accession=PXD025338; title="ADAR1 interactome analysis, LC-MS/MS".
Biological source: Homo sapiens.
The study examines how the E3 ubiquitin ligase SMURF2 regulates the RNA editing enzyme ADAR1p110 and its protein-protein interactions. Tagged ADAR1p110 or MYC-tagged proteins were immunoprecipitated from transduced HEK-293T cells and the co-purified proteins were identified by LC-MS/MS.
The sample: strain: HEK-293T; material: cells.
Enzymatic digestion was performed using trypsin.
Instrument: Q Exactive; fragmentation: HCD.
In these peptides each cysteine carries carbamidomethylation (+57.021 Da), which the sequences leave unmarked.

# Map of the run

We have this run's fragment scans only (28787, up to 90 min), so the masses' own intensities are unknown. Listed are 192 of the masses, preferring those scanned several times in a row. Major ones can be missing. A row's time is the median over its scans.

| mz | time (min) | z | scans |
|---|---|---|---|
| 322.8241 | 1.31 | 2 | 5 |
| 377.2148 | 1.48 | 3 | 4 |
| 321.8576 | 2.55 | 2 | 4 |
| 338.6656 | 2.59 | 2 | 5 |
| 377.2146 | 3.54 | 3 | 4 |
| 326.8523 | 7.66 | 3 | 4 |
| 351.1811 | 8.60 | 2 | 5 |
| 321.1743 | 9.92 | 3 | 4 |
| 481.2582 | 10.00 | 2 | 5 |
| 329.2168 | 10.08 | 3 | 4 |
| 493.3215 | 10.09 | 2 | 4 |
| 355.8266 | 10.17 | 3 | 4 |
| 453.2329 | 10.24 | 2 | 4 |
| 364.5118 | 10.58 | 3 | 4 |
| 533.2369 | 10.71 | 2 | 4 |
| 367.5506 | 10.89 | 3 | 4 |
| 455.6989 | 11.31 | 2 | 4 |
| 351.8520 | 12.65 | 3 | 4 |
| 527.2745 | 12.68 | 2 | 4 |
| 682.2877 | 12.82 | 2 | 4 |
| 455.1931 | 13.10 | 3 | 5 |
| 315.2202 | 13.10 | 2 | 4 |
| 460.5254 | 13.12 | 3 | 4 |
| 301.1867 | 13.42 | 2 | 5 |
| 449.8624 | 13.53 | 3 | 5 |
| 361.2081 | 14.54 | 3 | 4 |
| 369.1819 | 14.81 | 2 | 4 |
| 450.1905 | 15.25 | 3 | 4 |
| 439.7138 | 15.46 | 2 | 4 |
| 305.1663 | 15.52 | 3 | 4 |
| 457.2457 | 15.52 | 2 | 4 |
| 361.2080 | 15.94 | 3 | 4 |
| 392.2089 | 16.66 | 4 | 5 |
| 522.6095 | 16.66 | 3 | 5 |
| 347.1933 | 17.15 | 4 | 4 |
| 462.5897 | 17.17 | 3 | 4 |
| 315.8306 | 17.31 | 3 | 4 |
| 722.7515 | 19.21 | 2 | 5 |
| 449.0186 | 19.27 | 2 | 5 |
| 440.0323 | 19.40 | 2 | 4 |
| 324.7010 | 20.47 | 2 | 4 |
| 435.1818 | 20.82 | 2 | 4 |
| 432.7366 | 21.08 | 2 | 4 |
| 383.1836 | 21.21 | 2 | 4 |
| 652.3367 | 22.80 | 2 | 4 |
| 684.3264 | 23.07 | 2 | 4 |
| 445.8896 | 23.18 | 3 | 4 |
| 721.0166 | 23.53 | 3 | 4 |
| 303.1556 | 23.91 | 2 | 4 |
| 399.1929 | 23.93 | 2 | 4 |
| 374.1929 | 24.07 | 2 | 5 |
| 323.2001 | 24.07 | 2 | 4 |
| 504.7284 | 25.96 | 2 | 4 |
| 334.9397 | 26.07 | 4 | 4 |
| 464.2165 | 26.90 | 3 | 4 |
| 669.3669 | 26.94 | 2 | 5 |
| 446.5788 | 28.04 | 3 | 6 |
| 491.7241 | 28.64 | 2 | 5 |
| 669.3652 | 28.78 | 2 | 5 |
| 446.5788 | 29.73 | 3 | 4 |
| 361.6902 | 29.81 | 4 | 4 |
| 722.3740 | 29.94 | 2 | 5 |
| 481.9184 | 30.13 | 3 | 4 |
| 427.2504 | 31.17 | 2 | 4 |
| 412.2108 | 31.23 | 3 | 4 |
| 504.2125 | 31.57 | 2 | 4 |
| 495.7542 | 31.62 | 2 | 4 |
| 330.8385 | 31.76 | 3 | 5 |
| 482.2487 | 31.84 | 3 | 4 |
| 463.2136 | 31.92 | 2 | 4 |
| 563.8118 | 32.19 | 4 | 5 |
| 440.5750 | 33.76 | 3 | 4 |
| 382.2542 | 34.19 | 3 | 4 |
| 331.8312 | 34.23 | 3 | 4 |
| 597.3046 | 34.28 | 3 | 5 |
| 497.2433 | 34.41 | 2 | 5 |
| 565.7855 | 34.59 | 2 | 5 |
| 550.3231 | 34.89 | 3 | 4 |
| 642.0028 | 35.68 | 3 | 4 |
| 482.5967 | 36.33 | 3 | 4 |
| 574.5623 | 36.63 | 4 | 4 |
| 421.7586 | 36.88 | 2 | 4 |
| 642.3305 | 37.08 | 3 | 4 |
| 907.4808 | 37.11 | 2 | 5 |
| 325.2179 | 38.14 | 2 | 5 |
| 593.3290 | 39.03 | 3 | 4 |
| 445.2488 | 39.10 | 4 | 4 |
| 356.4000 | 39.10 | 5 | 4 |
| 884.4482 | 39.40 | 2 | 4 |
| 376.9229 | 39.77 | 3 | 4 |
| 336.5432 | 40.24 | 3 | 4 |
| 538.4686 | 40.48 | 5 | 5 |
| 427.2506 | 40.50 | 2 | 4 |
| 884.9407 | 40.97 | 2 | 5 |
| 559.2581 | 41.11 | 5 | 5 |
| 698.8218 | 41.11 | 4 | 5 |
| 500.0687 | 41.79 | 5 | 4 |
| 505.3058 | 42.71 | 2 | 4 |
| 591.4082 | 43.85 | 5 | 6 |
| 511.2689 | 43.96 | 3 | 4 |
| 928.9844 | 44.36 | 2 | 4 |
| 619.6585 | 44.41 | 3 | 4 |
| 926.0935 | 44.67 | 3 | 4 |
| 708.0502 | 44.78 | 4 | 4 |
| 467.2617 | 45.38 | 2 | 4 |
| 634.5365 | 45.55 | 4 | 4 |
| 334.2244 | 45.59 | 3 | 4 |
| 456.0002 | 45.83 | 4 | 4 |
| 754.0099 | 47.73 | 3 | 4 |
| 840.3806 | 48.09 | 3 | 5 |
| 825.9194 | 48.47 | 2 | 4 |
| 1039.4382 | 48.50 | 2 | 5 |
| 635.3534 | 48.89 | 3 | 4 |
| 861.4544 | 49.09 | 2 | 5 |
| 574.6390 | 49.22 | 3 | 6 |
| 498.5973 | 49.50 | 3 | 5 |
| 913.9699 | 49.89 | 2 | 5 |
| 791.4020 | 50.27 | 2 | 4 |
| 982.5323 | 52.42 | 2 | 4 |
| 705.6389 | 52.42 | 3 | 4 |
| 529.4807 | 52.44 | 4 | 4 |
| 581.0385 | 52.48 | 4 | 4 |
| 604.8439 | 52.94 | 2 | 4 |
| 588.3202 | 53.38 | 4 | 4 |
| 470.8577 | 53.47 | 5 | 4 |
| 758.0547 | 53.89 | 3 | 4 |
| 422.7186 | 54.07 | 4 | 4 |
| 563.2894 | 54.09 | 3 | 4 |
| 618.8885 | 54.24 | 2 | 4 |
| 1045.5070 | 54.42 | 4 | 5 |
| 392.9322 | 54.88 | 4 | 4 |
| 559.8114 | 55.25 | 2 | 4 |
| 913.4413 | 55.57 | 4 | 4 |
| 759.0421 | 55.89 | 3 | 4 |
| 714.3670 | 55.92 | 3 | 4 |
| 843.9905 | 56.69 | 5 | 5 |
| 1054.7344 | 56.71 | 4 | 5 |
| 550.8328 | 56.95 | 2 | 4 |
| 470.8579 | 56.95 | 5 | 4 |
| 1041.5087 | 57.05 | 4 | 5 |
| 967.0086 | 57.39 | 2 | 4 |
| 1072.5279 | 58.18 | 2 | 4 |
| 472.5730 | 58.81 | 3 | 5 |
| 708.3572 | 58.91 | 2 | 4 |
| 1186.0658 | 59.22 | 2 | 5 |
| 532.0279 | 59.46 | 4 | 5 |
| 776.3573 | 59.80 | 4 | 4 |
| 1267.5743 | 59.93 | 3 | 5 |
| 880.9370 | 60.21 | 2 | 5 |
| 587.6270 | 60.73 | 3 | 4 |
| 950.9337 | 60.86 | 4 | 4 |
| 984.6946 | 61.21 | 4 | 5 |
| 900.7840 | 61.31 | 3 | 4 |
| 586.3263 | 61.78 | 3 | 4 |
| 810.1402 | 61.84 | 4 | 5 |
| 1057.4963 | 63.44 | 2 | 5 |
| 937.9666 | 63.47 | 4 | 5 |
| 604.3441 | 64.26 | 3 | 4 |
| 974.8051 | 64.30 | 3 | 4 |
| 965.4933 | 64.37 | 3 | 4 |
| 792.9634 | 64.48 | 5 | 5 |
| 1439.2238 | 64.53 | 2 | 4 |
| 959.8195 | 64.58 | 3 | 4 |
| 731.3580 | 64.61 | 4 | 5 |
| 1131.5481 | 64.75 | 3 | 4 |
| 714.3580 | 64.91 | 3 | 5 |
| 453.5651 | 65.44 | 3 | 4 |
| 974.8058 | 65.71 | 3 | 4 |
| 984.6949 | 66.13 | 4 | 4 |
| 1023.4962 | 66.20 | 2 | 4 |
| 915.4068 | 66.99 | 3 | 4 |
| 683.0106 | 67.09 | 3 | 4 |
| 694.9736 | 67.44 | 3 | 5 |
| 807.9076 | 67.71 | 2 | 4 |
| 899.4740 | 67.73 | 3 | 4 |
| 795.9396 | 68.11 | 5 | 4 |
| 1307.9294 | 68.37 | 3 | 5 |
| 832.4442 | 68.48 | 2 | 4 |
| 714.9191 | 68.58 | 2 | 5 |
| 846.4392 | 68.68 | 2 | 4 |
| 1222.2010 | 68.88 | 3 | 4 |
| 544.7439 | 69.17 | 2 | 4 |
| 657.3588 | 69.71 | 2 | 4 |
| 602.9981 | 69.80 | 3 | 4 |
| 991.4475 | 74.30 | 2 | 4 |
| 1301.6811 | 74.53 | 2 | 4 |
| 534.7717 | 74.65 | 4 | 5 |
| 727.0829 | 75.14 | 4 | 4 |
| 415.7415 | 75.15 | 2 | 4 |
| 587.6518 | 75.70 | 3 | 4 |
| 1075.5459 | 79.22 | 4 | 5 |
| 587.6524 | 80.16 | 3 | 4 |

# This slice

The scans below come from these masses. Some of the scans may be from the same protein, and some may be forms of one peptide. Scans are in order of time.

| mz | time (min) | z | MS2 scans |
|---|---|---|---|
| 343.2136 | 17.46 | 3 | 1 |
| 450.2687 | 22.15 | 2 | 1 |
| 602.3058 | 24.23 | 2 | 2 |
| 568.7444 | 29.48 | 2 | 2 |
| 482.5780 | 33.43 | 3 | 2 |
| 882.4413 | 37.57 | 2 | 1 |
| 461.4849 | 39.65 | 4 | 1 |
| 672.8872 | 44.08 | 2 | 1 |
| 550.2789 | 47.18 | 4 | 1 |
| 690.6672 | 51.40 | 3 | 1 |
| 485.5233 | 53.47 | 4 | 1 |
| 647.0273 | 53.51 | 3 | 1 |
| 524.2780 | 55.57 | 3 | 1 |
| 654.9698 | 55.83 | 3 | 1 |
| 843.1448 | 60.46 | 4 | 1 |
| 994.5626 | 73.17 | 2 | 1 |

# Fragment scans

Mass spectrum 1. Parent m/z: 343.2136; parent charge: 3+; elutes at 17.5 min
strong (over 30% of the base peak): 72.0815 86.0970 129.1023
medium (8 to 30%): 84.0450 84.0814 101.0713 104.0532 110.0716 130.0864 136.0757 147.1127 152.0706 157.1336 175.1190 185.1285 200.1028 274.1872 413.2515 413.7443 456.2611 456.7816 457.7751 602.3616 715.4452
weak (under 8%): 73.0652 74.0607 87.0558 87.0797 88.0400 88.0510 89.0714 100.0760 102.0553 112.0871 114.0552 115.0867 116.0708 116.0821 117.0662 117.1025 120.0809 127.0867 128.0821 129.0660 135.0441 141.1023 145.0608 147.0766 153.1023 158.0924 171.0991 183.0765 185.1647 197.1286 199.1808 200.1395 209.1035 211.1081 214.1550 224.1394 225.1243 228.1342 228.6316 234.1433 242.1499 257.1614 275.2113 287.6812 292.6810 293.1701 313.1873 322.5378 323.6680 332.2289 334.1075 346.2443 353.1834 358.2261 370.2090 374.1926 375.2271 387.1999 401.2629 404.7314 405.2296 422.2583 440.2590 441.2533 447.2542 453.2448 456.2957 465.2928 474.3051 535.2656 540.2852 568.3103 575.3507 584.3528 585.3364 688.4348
Peaks accounted for: [(86.10, "immonium L/I"), (129.10, "y1-18"), (84.08, "immonium K-17"), (157.13, "a2"), (413.74, "y7-17^2"), (147.11, "y1"), (84.05, "immonium Q-17"), (101.07, "immonium Q"), (457.78, "y8^2"), (715.45, "y6"), (185.13, "b2"), (602.36, "y5"), (130.09, "y1-17"), (585.34, "y5-17"), (74.06, "y1^2"), (474.31, "y4"), (313.19, "b3"), (456.30, "y4-18"), (346.24, "y3"), (422.26, "y7^2"), (358.23, "y6^2"), (293.17, "y5-17^2"), (275.21, "y2"), (370.21, "int(QIQ)")]
Potential peptides:
1. LAQIQQAKK - confident
From: Double-stranded RNA-binding protein Staufen homolog 1 (STAU1, O95793) (or a close relative)

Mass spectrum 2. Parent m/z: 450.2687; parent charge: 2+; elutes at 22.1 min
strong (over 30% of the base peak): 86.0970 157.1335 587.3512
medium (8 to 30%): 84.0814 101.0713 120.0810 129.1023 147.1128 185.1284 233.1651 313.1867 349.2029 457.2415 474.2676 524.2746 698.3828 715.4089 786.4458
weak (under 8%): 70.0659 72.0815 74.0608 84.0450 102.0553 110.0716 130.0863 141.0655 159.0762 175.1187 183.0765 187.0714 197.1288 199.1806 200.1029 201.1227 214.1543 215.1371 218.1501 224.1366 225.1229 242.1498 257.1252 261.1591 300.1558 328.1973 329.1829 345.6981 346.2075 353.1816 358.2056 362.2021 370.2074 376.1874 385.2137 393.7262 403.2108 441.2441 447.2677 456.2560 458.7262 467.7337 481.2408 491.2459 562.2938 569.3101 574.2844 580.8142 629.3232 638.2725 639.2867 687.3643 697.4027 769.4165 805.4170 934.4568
Relative to scan 1, this peptide measures about 128.10 Da lighter. Shared peaks include scan 1's b2, b3 and y1. Moved by the same mass, divided by the ion's charge: that scan's y3 to 218.15 (y2 here), y4 to 346.21 (y3 here), y5 to 474.27 (y4 here), y6 to 587.35 (y5 here), y7^2 to 358.21 (y6^2 here).
Peaks accounted for: [(86.10, "immonium L/I"), (157.13, "a2"), (587.35, "y5"), (715.41, "y6"), (185.13, "b2"), (101.07, "immonium Q"), (786.45, "y7"), (698.38, "y6-17"), (129.10, "y1-18"), (474.27, "y4"), (313.19, "b3"), (84.08, "immonium K-17"), (147.11, "y1"), (457.24, "y4-17"), (200.10, "int(AQ)"), (346.21, "y3"), (218.15, "y2"), (84.05, "immonium Q-17"), (456.26, "y4-18"), (130.09, "y1-17"), (358.21, "y6^2"), (329.18, "y3-17"), (769.42, "y7-17"), (242.15, "int(QI)"), (370.21, "int(QIQ)"), (201.12, "y2-17"), (257.13, "int(QQ)"), (328.20, "y3-18"), (214.15, "int(QI-28)"), (441.24, "int(AQIQ)"), (385.21, "y7-17^2"), (393.73, "y7^2")]
Potential peptides:
1. LAQIQQAK - confident
From: Double-stranded RNA-binding protein Staufen homolog 1 (STAU1, O95793) (or a close relative)

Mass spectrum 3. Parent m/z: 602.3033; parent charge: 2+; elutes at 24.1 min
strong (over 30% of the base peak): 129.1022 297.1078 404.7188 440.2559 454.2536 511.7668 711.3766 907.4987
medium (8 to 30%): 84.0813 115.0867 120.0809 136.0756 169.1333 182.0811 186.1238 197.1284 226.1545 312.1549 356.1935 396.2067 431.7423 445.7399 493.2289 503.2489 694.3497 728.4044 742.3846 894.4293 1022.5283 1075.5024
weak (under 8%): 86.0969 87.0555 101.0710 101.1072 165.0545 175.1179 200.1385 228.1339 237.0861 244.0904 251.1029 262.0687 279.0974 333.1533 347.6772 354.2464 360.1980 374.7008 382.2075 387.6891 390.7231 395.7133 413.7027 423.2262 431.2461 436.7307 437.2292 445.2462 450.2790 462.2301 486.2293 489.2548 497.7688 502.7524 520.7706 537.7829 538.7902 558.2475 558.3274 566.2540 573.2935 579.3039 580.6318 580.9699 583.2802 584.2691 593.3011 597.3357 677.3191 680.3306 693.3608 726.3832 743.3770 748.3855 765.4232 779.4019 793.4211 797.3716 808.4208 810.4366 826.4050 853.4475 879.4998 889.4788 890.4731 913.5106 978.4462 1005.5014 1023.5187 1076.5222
Peaks accounted for: [(511.77, "b9^2"), (404.72, "b7^2"), (711.38, "b6"), (297.11, "y2"), (907.50, "b8"), (454.25, "b8^2"), (84.08, "immonium K-17"), (182.08, "y1"), (396.21, "b7-17^2"), (312.15, "int(PVD)"), (493.23, "y4"), (169.13, "int(PV-28)"), (1022.53, "b9"), (694.35, "b6-17"), (445.74, "b8-17^2"), (136.08, "immonium Y"), (503.25, "b9-17^2"), (226.15, "b2"), (197.13, "int(PV)"), (1075.50, "y9"), (356.19, "b6^2"), (593.30, "prec-18^2"), (279.10, "y2-18"), (597.34, "b5"), (347.68, "b6-17^2"), (395.71, "b7-18^2"), (890.47, "b8-17"), (583.28, "int(PKNEN)"), (978.45, "y8"), (680.33, "int(PKNENP)"), (101.11, "a1"), (354.25, "b3"), (693.36, "b6-18"), (445.25, "b8-18^2"), (244.09, "int(NE)"), (1005.50, "b9-17"), (879.50, "a8"), (486.23, "int(KNEN)"), (87.06, "immonium N"), (450.28, "b4-18")]
Potential peptides:
1. KPKNENPVDY - confident
From: Interleukin enhancer-binding factor 3 (ILF3, Q12906)

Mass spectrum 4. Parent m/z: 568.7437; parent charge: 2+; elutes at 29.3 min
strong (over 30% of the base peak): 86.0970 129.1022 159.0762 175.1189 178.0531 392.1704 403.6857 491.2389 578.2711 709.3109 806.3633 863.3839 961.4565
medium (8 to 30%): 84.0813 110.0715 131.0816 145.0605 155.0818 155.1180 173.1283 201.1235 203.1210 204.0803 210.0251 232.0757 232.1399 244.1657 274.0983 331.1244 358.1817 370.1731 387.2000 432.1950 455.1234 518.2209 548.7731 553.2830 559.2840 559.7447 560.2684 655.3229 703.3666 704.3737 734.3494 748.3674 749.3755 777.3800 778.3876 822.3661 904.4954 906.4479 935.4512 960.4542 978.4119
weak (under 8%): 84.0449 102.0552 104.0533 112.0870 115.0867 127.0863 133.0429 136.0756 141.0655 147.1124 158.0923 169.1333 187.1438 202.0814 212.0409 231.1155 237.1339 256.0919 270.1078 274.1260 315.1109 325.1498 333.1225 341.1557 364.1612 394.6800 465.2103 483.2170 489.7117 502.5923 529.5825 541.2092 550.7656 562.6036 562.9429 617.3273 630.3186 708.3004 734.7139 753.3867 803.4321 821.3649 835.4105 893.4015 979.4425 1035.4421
Peaks accounted for: [(578.27, "y5"), (175.12, "y1"), (806.36, "y7"), (403.69, "y7^2"), (491.24, "y4"), (863.38, "y8"), (392.17, "y3"), (159.08, "b2"), (709.31, "y6"), (978.41, "y9"), (559.74, "prec-18^2"), (131.08, "a2"), (432.20, "y8^2"), (232.14, "y2"), (331.12, "b4"), (518.22, "y10^2"), (155.08, "int(GP)"), (1035.44, "y10"), (489.71, "y9^2"), (541.21, "b6-18"), (127.09, "int(GP-28)"), (394.68, "y7-18^2"), (133.04, "immonium C(cam)"), (141.07, "b2-18"), (256.09, "b3-18"), (112.09, "immonium R-17"), (104.05, "immonium M"), (158.09, "y1-17"), (270.11, "int(N[Deamidated]GP)")]
Potential peptides:
1. TGN[Deamidated]GPMSVCGR - confident
From: Double-stranded RNA-binding protein Staufen homolog 1 (STAU1, O95793)

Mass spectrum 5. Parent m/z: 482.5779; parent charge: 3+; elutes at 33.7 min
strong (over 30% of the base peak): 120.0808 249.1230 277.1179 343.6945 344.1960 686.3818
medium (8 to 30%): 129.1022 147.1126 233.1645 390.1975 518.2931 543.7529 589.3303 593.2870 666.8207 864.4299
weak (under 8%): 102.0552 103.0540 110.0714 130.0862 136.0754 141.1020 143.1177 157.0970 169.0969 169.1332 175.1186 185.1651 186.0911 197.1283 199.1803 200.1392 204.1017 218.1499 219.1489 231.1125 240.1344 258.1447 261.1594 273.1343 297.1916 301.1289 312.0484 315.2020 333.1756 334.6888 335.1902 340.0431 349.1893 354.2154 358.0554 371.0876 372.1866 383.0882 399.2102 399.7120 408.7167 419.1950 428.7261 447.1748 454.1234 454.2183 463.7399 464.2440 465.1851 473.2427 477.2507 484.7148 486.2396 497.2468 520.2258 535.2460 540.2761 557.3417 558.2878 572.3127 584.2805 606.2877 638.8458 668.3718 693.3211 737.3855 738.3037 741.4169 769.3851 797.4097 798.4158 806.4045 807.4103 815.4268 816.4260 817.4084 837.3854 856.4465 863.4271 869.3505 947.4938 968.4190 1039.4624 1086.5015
Peaks accounted for: [(120.08, "immonium F"), (593.29, "y10^2"), (129.10, "y1-18"), (666.82, "y11^2"), (233.16, "a2"), (543.75, "y9^2"), (147.11, "y1"), (130.09, "y1-17"), (110.07, "immonium H"), (218.15, "y2"), (486.24, "y8^2"), (261.16, "b2"), (1086.50, "y9"), (428.73, "y7^2"), (349.19, "y3"), (200.14, "y2-18"), (584.28, "y10-18^2"), (741.42, "y6"), (856.45, "y7")]
Potential peptides:
1. IFVN[Deamidated]DDRHVMAK - confident
From: Interleukin enhancer-binding factor 3 (ILF3, Q12906)

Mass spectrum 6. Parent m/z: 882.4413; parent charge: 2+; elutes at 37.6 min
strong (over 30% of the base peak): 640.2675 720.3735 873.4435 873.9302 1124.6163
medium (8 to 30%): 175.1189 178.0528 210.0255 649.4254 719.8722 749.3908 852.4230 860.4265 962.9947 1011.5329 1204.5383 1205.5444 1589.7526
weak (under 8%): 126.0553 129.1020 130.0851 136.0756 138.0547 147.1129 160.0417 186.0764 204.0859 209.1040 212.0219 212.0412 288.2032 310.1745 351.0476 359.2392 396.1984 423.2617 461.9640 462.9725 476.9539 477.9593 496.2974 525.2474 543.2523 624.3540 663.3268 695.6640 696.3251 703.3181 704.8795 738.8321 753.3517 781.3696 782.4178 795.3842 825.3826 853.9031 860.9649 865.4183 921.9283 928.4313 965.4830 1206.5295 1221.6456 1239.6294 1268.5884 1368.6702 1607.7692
Peaks accounted for: [(873.93, "prec-17^2"), (1124.62, "y10"), (640.27, "b5"), (873.44, "prec-18^2"), (175.12, "y1"), (1589.75, "b14"), (1011.53, "y9"), (1239.63, "y11"), (753.35, "b6"), (703.32, "b12^2"), (1268.59, "b11"), (782.42, "y7"), (396.20, "b3"), (1368.67, "y12"), (525.25, "b4"), (738.83, "b13^2"), (496.30, "y4"), (1221.65, "y11-18"), (795.38, "b14^2"), (359.24, "y3"), (288.20, "y2"), (624.35, "y5"), (209.10, "int(HA)")]
Potential peptides:
1. [Gln->pyro-Glu]-QQREDITQSAQHALR - confident
From: Interleukin enhancer-binding factor 3 (ILF3, Q12906)

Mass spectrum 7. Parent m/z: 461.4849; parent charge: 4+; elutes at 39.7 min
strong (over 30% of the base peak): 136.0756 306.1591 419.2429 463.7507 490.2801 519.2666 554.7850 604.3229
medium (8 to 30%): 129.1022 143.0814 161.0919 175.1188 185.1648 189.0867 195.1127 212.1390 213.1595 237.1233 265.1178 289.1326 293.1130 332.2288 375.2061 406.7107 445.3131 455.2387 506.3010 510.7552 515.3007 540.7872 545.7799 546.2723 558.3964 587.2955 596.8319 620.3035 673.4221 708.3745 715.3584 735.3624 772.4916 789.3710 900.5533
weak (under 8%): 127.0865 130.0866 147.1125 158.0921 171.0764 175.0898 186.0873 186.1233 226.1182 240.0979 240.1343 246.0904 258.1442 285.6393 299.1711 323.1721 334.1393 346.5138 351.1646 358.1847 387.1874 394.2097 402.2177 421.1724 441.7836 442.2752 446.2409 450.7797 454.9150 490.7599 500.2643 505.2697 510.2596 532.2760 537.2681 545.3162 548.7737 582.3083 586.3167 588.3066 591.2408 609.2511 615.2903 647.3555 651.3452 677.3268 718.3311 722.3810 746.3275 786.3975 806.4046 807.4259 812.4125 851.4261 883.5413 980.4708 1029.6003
Peaks accounted for: [(604.32, "y5"), (554.79, "b10^2"), (519.27, "b9^2"), (419.24, "y3"), (306.16, "y2"), (490.28, "y4"), (406.71, "b7^2"), (455.24, "b8^2"), (587.30, "y5-17"), (175.12, "y1"), (546.27, "b10-17^2"), (735.36, "y6"), (195.11, "int(PP)"), (715.36, "b6"), (789.37, "y7-17"), (620.30, "b11^2"), (289.13, "y2-17"), (510.76, "b9-17^2"), (545.78, "b10-18^2"), (806.40, "y7"), (718.33, "y6-17"), (677.33, "b12^2"), (323.17, "int(PPQ)"), (510.26, "b9-18^2"), (226.12, "int(PQ)"), (158.09, "y1-17"), (246.09, "int(MN)"), (240.13, "b2-18"), (358.18, "b6^2"), (812.41, "b7"), (186.09, "int(NA)"), (402.22, "y3-17"), (258.14, "b2"), (299.17, "int(NAL)"), (387.19, "b3"), (586.32, "b5"), (394.21, "int(PPQA)"), (346.51, "b9^3")]
Potential peptides:
1. KEEKAEPPQAMNALMR - confident
From: Interleukin enhancer-binding factor 3 (ILF3, Q12906)

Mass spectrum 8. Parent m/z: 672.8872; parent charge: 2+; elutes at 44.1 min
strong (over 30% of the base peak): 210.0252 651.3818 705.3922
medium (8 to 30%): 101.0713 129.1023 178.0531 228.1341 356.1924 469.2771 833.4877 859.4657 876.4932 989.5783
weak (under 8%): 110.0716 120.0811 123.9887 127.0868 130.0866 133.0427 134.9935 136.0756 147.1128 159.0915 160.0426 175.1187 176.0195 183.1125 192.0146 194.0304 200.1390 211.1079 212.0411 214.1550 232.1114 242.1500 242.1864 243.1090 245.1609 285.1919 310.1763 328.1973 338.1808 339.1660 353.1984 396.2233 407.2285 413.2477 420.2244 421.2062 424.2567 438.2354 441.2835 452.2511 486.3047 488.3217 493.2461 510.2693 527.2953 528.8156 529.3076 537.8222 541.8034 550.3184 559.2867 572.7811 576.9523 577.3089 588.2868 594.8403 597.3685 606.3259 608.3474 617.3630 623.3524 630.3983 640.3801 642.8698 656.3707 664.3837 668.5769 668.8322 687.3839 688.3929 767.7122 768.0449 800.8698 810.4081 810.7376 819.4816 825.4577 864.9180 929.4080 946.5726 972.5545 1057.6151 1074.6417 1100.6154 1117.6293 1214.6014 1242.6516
Peaks accounted for: [(705.39, "y6"), (356.19, "b3"), (129.10, "y1-18"), (228.13, "b2"), (101.07, "immonium Q"), (876.49, "y7"), (469.28, "b4"), (859.47, "y7-17"), (989.58, "y8"), (396.22, "int(PGLQ)"), (147.11, "y1"), (243.11, "int(NQ)"), (623.35, "b5-17"), (310.18, "y2"), (339.17, "b3-17"), (972.55, "y8-17"), (452.25, "b4-17"), (559.29, "int(PGLQY)"), (136.08, "immonium Y"), (640.38, "b5"), (211.11, "b2-17"), (438.24, "y3"), (1100.62, "y9-17"), (130.09, "y1-17"), (353.20, "y6^2"), (441.28, "a4"), (413.25, "int(QLK[Carbamyl])"), (200.14, "a2"), (527.30, "int(NQLK[Carbamyl])"), (1117.63, "y9"), (242.15, "int(QL)"), (338.18, "b3-18"), (421.21, "y3-17"), (214.16, "int(QL-28)"), (420.22, "y3-18"), (328.20, "a3"), (285.19, "int(LK[Carbamyl])")]
Potential peptides:
1. LNQLK[Carbamyl]PGLQYK - probable
From: Interleukin enhancer-binding factor 3 (ILF3, Q12906)

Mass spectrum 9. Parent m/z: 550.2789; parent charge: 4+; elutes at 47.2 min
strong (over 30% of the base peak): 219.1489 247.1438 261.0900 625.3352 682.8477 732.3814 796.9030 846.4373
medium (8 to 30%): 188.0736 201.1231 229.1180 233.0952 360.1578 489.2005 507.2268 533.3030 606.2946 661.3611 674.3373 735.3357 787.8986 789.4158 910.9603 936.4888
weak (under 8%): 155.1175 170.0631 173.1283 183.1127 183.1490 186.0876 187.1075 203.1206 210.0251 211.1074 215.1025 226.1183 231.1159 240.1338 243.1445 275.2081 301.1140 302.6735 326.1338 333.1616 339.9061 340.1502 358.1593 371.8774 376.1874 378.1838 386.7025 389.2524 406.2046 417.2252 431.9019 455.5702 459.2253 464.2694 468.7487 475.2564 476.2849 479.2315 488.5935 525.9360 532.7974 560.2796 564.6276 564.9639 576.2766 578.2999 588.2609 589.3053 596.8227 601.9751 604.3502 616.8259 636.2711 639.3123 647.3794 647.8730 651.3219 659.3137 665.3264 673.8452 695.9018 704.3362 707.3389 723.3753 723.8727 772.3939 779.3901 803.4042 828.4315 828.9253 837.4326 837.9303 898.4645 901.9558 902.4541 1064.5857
Peaks accounted for: [(219.15, "a2"), (682.85, "y13^2"), (261.09, "int(ME)"), (846.44, "y16^2"), (625.34, "y12^2"), (732.38, "y14^2"), (796.90, "y15^2"), (247.14, "b2"), (233.10, "int(ME-28)"), (661.36, "y7"), (533.30, "y5"), (360.16, "int(VME)"), (910.96, "y17^2"), (201.12, "int(EV-28)"), (229.12, "int(EV)"), (936.49, "y9"), (507.23, "b4"), (674.34, "y13-17^2"), (787.90, "y15-18^2"), (489.20, "int(MEVE)"), (735.34, "b6"), (606.29, "b5"), (789.42, "y8"), (902.45, "y17-17^2"), (651.32, "y18^3"), (723.87, "y14-17^2"), (532.80, "y10^2"), (772.39, "y8-17"), (837.93, "y16-17^2"), (203.12, "int(VM-28)"), (673.85, "y13-18^2"), (616.83, "y12-17^2"), (1064.59, "y10"), (901.96, "y17-18^2"), (211.11, "int(EV-18)"), (378.18, "b3"), (340.15, "int(EVE-18)"), (215.10, "int(VD)"), (231.12, "int(VM)"), (578.30, "a5"), (837.43, "y16-18^2"), (723.38, "y14-18^2"), (358.16, "int(EVE)"), (301.11, "int(DGQ)"), (479.23, "a4"), (564.96, "y16^3 isotope"), (488.59, "y14^3"), (459.23, "int(VMEV)"), (275.21, "y2"), (455.57, "y13^3"), (476.28, "y4"), (564.63, "y16^3"), (707.34, "a6"), (187.11, "int(VD-28)"), (186.09, "int(GQ)"), (389.25, "y3"), (468.75, "y9^2"), (417.23, "y12^3"), (596.82, "y11^2"), (386.70, "y8-17^2"), (243.14, "int(NK)"), (302.67, "y6^2")]
Potential peptides:
1. FVMEVEVDGQKFQGAGSNKK - confident
From: Interleukin enhancer-binding factor 3 (ILF3, Q12906)

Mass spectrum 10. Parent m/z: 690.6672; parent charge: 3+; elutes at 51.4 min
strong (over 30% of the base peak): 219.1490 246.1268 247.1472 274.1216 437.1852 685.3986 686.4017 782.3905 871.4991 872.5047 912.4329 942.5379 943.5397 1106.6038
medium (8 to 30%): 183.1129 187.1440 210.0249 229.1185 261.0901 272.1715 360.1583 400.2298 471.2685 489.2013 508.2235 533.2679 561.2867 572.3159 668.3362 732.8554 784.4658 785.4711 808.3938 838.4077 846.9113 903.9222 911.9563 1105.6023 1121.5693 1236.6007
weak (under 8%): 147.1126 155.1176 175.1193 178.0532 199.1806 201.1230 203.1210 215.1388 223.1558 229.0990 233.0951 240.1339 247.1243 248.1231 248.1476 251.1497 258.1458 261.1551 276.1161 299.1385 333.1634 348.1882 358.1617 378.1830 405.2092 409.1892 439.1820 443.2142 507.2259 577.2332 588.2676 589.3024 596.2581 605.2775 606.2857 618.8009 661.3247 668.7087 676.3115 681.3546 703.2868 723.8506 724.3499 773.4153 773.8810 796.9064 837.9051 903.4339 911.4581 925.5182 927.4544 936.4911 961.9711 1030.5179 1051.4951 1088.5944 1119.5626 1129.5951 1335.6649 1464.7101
Against scan 9, the neutral mass is about 128.11 Da lighter. Shared peaks include scan 9's b2, b3 and b4. Shifted by that mass, divided by the ion's charge: scan 9's y7 to 533.27 (y6 here), y8 to 661.32 (y7 here), y9 to 808.39 (y8 here), y10 to 936.49 (y9 here), y12^2 to 561.29 (y11^2 here).
Peaks accounted for: [(219.15, "a2"), (912.43, "y17^2"), (247.15, "b2"), (782.39, "y15^2"), (846.91, "y16^2"), (732.86, "y14^2"), (668.34, "y13^2"), (1121.57, "y11"), (533.27, "y6"), (808.39, "y8"), (1236.60, "y12"), (360.16, "int(VME)"), (561.29, "y11^2"), (489.20, "int(MEVE)"), (903.92, "y17-17^2"), (838.41, "y16-17^2"), (961.97, "y18^2"), (936.49, "y9"), (618.80, "y12^2"), (405.21, "y4"), (1335.66, "y13"), (507.23, "b4"), (661.32, "y7"), (261.16, "y2"), (147.11, "y1"), (724.35, "y14-17^2"), (837.91, "y16-18^2"), (903.43, "y17-18^2"), (723.85, "y14-18^2"), (378.18, "b3"), (1464.71, "y14"), (348.19, "y3"), (443.21, "int(VEVD)"), (358.16, "int(EVE)"), (773.88, "y15-17^2")]
Potential peptides:
1. FVMEVEVDGQKFQGAGSNK - confident
From: Interleukin enhancer-binding factor 3 (ILF3, Q12906)
Probable second peptide in the scan: CLYASVLTAQPR (2+), giving y1 175.12, y2 272.17, b2 274.12, y3 400.23, b3 437.19, y4 471.27, b4 508.22, y5 572.32, y6 685.40, y7 784.47, y8 871.50, y9 942.54, y10 1105.60

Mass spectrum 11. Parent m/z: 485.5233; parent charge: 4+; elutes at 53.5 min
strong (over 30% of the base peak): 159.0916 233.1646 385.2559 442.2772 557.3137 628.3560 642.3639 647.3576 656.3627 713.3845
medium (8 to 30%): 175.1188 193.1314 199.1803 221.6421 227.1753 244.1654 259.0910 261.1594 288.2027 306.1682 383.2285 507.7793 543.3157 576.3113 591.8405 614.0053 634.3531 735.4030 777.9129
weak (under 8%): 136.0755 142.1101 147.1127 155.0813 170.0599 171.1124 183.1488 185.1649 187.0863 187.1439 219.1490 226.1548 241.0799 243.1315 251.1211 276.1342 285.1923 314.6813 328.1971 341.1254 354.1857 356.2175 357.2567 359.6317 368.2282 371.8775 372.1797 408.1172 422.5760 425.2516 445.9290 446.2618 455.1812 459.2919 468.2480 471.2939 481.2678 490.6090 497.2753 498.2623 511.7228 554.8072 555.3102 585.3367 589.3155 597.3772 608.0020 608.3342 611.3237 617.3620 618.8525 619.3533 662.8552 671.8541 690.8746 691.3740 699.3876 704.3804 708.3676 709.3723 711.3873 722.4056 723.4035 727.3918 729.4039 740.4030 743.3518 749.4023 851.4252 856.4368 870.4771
Peaks accounted for: [(442.28, "y4"), (656.36, "b11^2"), (159.09, "immonium W"), (385.26, "y3"), (557.31, "b9^2"), (628.36, "y5"), (647.36, "b11-18^2"), (614.01, "y15^3"), (507.78, "b8^2"), (175.12, "y1"), (193.13, "y3^2"), (288.20, "y2"), (306.17, "y5-17^2"), (576.31, "y14^3"), (221.64, "y4^2"), (591.84, "y10^2"), (777.91, "b13^2"), (671.85, "y11^2"), (425.25, "y4-17"), (749.40, "b12^2"), (185.16, "a2"), (597.38, "b5"), (155.08, "int(GP)"), (711.39, "y6-18"), (368.23, "y3-17"), (740.40, "b12-18^2"), (371.88, "b9^3"), (729.40, "y6"), (314.68, "y5^2"), (662.86, "y11-18^2"), (481.27, "prec-17^4"), (611.32, "y5-17")]
Potential peptides:
1. VLRDLCTRVPTWGPLR - confident
From: Interleukin enhancer-binding factor 3 (ILF3, Q12906)

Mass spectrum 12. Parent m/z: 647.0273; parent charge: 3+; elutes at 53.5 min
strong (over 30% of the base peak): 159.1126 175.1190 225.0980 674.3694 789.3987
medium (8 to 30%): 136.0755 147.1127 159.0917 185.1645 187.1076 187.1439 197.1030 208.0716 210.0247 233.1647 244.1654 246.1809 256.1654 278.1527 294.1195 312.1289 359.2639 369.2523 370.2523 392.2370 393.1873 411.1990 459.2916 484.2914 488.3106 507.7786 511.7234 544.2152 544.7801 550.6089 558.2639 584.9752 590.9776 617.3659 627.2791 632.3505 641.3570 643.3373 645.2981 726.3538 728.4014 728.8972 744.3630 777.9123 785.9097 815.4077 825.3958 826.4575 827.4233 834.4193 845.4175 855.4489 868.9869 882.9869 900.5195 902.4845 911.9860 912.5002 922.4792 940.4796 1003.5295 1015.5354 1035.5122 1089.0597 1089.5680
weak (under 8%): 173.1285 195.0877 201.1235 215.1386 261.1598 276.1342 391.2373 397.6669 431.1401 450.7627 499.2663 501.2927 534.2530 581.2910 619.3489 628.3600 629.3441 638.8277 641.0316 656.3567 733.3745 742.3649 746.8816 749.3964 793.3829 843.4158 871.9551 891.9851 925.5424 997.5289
Same neutral mass as scan 11, in a different charge state and at about the same time. The peaks in common include scan 11's b8^2, b11^2, b12^2, b13^2, y1 and y5.
Peaks accounted for: [(175.12, "y1"), (826.46, "y7"), (777.91, "b13^2"), (882.99, "b15^2"), (728.90, "y12^2 isotope"), (785.91, "y13^2"), (507.78, "b8^2"), (728.40, "y12^2"), (855.45, "y14-17^2"), (641.36, "prec-17^3"), (484.29, "b4"), (185.16, "a2"), (911.99, "y15-17^2"), (159.09, "immonium W"), (641.03, "prec-18^3"), (997.53, "b8-17"), (628.36, "y5"), (925.54, "y8"), (656.36, "b11^2"), (499.27, "b8-17^2"), (749.40, "b12^2")]
Potential peptides:
1. VLRDLCTRVPTWGPLR - confident
From: Interleukin enhancer-binding factor 3 (ILF3, Q12906)
Probable second peptide in the scan: SHSVFSVTIHMKETTIDGEELVK (4+), giving y1 147.11, b2 225.10, y2 246.18, b3 312.13, y3 359.26, b4 411.20, y4 488.31, b5 558.26, b6 645.30, y6 674.37, b7 744.36, y7 789.40, b8 845.42, y8 902.48, y9 1003.53

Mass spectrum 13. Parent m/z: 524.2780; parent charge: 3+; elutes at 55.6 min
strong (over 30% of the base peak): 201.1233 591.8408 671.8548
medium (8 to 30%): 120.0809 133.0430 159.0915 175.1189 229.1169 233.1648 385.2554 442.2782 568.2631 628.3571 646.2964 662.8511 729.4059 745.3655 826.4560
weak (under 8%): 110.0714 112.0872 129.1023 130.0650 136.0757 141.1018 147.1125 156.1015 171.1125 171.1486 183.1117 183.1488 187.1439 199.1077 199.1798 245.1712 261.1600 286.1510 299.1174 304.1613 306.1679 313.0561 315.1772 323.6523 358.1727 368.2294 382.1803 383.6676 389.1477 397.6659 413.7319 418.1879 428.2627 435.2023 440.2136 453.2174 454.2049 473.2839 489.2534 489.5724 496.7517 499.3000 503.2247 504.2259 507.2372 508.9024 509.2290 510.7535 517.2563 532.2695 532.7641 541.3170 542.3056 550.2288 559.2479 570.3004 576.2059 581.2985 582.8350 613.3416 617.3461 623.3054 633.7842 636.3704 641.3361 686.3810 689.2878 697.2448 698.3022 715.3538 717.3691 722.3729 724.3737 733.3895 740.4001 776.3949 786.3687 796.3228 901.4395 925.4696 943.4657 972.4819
Against scan 12, the neutral mass is about 368.25 Da lighter. Shared peaks include that scan's y1, y5 and y7. Shifted by that mass, divided by the ion's charge: scan 12's b8^2 to 323.65 (b5^2 here).
Peaks accounted for: [(671.85, "y11^2"), (201.12, "a2"), (591.84, "y10^2"), (442.28, "y4"), (628.36, "y5"), (662.85, "y11-18^2"), (826.46, "y7"), (159.09, "immonium W"), (646.30, "b5"), (175.12, "y1"), (133.04, "immonium C(cam)"), (229.12, "b2"), (745.37, "b6"), (385.26, "y3"), (729.41, "y6"), (943.47, "b8"), (582.84, "y10-18^2"), (306.17, "y5-17^2"), (717.37, "a6"), (418.19, "int(CTR)"), (541.32, "y9^2"), (517.26, "int(CTRV)"), (413.73, "y7^2"), (323.65, "b5^2"), (112.09, "immonium R-17"), (171.11, "int(PT-28)"), (389.15, "b3"), (368.23, "y3-17"), (199.11, "int(PT)")]
Potential peptides:
1. DLCTRVPTWGPLR - confident
From: Interleukin enhancer-binding factor 3 (ILF3, Q12906)

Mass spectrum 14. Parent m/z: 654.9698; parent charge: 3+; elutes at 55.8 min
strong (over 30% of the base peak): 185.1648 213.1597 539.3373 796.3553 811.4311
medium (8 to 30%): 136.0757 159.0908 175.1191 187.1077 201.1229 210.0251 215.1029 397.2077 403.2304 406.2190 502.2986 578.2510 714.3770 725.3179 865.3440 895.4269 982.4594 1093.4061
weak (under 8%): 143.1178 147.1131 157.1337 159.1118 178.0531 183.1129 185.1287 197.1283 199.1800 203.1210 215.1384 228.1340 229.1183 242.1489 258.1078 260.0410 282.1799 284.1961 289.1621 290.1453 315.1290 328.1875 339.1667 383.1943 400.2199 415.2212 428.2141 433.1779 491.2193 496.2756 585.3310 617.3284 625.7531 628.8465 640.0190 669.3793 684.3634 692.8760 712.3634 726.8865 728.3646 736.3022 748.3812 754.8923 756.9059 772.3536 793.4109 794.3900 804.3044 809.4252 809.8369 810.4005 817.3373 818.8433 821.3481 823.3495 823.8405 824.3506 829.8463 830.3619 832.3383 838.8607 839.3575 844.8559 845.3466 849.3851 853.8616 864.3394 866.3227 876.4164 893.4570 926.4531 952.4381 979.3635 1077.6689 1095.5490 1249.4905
Peaks accounted for: [(185.16, "a2"), (213.16, "b2"), (811.43, "y7"), (714.38, "y6"), (175.12, "y1"), (406.22, "y7^2"), (215.10, "int(DV)"), (187.11, "int(SV)"), (403.23, "y3"), (502.30, "y4"), (1093.41, "y9"), (201.12, "int(LS)"), (290.15, "y2"), (215.14, "int(TL)"), (617.33, "y5"), (979.36, "y8"), (284.20, "b3"), (159.11, "int(SV-28)"), (157.13, "int(LA-28)"), (328.19, "int(DVL)"), (185.13, "int(LA)"), (242.15, "int(LAG)"), (183.11, "int(LS-18)"), (229.12, "int(LD)"), (258.11, "int(AGE)"), (197.13, "int(TL-18)")]
Potential peptides:
1. VLAGETLSVNDPPDVLDR and an iron(III) ion in place of three protons (+52.911 Da), position not fixed by the fragments - probable
From: Interleukin enhancer-binding factor 3 (ILF3, Q12906)

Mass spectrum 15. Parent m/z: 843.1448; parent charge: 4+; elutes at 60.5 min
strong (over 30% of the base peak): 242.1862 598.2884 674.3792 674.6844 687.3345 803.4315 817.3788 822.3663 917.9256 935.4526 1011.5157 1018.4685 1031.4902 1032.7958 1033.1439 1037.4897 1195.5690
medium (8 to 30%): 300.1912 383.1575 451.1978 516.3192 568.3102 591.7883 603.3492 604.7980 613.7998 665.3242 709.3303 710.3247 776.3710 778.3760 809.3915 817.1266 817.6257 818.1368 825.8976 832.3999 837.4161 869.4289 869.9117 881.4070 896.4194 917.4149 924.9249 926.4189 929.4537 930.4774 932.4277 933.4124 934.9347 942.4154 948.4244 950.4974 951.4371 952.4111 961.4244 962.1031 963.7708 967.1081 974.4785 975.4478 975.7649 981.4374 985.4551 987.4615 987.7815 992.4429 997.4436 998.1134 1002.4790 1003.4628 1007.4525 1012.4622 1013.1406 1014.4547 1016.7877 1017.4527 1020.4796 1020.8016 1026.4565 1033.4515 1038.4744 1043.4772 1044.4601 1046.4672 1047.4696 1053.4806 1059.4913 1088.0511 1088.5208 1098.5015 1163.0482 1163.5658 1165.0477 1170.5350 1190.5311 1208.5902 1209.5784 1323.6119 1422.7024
Peaks accounted for: nothing assigned
Potential peptides: no confident match

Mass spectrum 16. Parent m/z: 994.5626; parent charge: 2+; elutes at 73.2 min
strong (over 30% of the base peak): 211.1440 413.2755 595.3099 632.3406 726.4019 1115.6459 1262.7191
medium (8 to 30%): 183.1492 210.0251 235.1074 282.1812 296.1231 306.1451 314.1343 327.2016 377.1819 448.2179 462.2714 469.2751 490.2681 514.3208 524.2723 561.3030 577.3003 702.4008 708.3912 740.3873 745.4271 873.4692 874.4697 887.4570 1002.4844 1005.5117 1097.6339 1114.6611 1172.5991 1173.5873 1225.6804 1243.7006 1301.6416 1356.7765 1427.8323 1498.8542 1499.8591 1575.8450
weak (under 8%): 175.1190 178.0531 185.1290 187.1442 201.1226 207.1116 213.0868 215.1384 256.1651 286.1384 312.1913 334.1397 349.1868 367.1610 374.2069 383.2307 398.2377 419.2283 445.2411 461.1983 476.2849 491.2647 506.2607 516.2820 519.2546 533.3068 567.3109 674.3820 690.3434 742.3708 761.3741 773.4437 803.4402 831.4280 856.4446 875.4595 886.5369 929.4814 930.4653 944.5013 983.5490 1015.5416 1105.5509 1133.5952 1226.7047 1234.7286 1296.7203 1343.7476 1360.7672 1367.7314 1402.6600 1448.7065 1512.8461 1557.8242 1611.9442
Peaks accounted for: [(1262.72, "b12"), (726.40, "y7"), (413.28, "y4"), (1115.65, "b11"), (211.14, "int(PL)"), (595.31, "int(PDTPLA)"), (632.34, "b7"), (561.30, "b6"), (874.47, "b9"), (282.18, "int(PLA)"), (183.15, "int(PL-28)"), (873.47, "y8"), (377.18, "b4"), (314.13, "int(PDT)"), (1575.85, "b15"), (524.27, "int(PDTPL)"), (306.15, "b3"), (490.27, "b5"), (745.43, "b8"), (708.39, "y7-18"), (1243.70, "y11"), (1427.83, "y13"), (1097.63, "b11-18"), (1225.68, "y11-18"), (235.11, "b2"), (514.32, "y5"), (1114.66, "y10"), (296.12, "int(PDT-18)"), (1356.78, "y12"), (462.27, "a5"), (1499.86, "y14 isotope"), (327.20, "int(AALA)"), (1498.85, "y14"), (533.31, "a6"), (1234.73, "a12"), (256.17, "int(AAL)"), (213.09, "int(PD)"), (1557.82, "b15-18"), (419.23, "int(YAAL)"), (1611.94, "y15"), (312.19, "int(TPL)"), (185.13, "y2-18"), (856.44, "b9-18"), (383.23, "int(TPLA)"), (207.11, "a2"), (349.19, "a4")]
Potential peptides:
1. AYAALAALEKLFPDTPLAL - confident
From: Interleukin enhancer-binding factor 3 (ILF3, Q12906)

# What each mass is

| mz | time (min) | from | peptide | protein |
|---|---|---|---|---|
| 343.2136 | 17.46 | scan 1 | LAQIQQAKK | STAU1 (or a close relative) |
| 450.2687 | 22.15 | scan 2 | LAQIQQAK | STAU1 (or a close relative) |
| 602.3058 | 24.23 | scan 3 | KPKNENPVDY | ILF3 |
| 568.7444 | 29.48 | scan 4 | TGN[Deamidated]GPMSVCGR | STAU1 |
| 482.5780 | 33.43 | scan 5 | IFVN[Deamidated]DDRHVMAK | ILF3 |
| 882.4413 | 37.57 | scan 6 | [Gln->pyro-Glu]-QQREDITQSAQHALR | ILF3 |
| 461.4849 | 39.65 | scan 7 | KEEKAEPPQAMNALMR | ILF3 |
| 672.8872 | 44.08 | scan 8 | LNQLK[Carbamyl]PGLQYK | ILF3 |
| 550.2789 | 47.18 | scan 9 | FVMEVEVDGQKFQGAGSNKK | ILF3 |
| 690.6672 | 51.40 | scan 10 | FVMEVEVDGQKFQGAGSNK | ILF3 |
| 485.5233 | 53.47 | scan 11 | VLRDLCTRVPTWGPLR | ILF3 |
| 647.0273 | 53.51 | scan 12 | VLRDLCTRVPTWGPLR | ILF3 |
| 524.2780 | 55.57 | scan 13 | DLCTRVPTWGPLR | ILF3 |
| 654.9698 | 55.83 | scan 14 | VLAGETLSVNDPPDVLDR, carrying an iron(III) ion in place of three protons (+52.911 Da) at an undetermined site | ILF3 |
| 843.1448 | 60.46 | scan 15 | not assigned | - |
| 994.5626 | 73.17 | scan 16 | AYAALAALEKLFPDTPLAL | ILF3 |

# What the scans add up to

- Scans 1, 2 and 4: 3 peptides of Double-stranded RNA-binding protein Staufen homolog 1 (STAU1, O95793). These scans cover residues 291-299 and 566-576 of its 577 residues. 2 of the peptides could also come from a close relative.
- Scans 3, 5, 6, 7, 8, 9, 10, 11, 12, 13, 14 and 16: 11 peptides of Interleukin enhancer-binding factor 3 (ILF3, Q12906). These scans cover residues 6-17, 183-200, 232-247, 309-323, 346-355, 393-419, 555-574 and 578-596 of its 894 residues.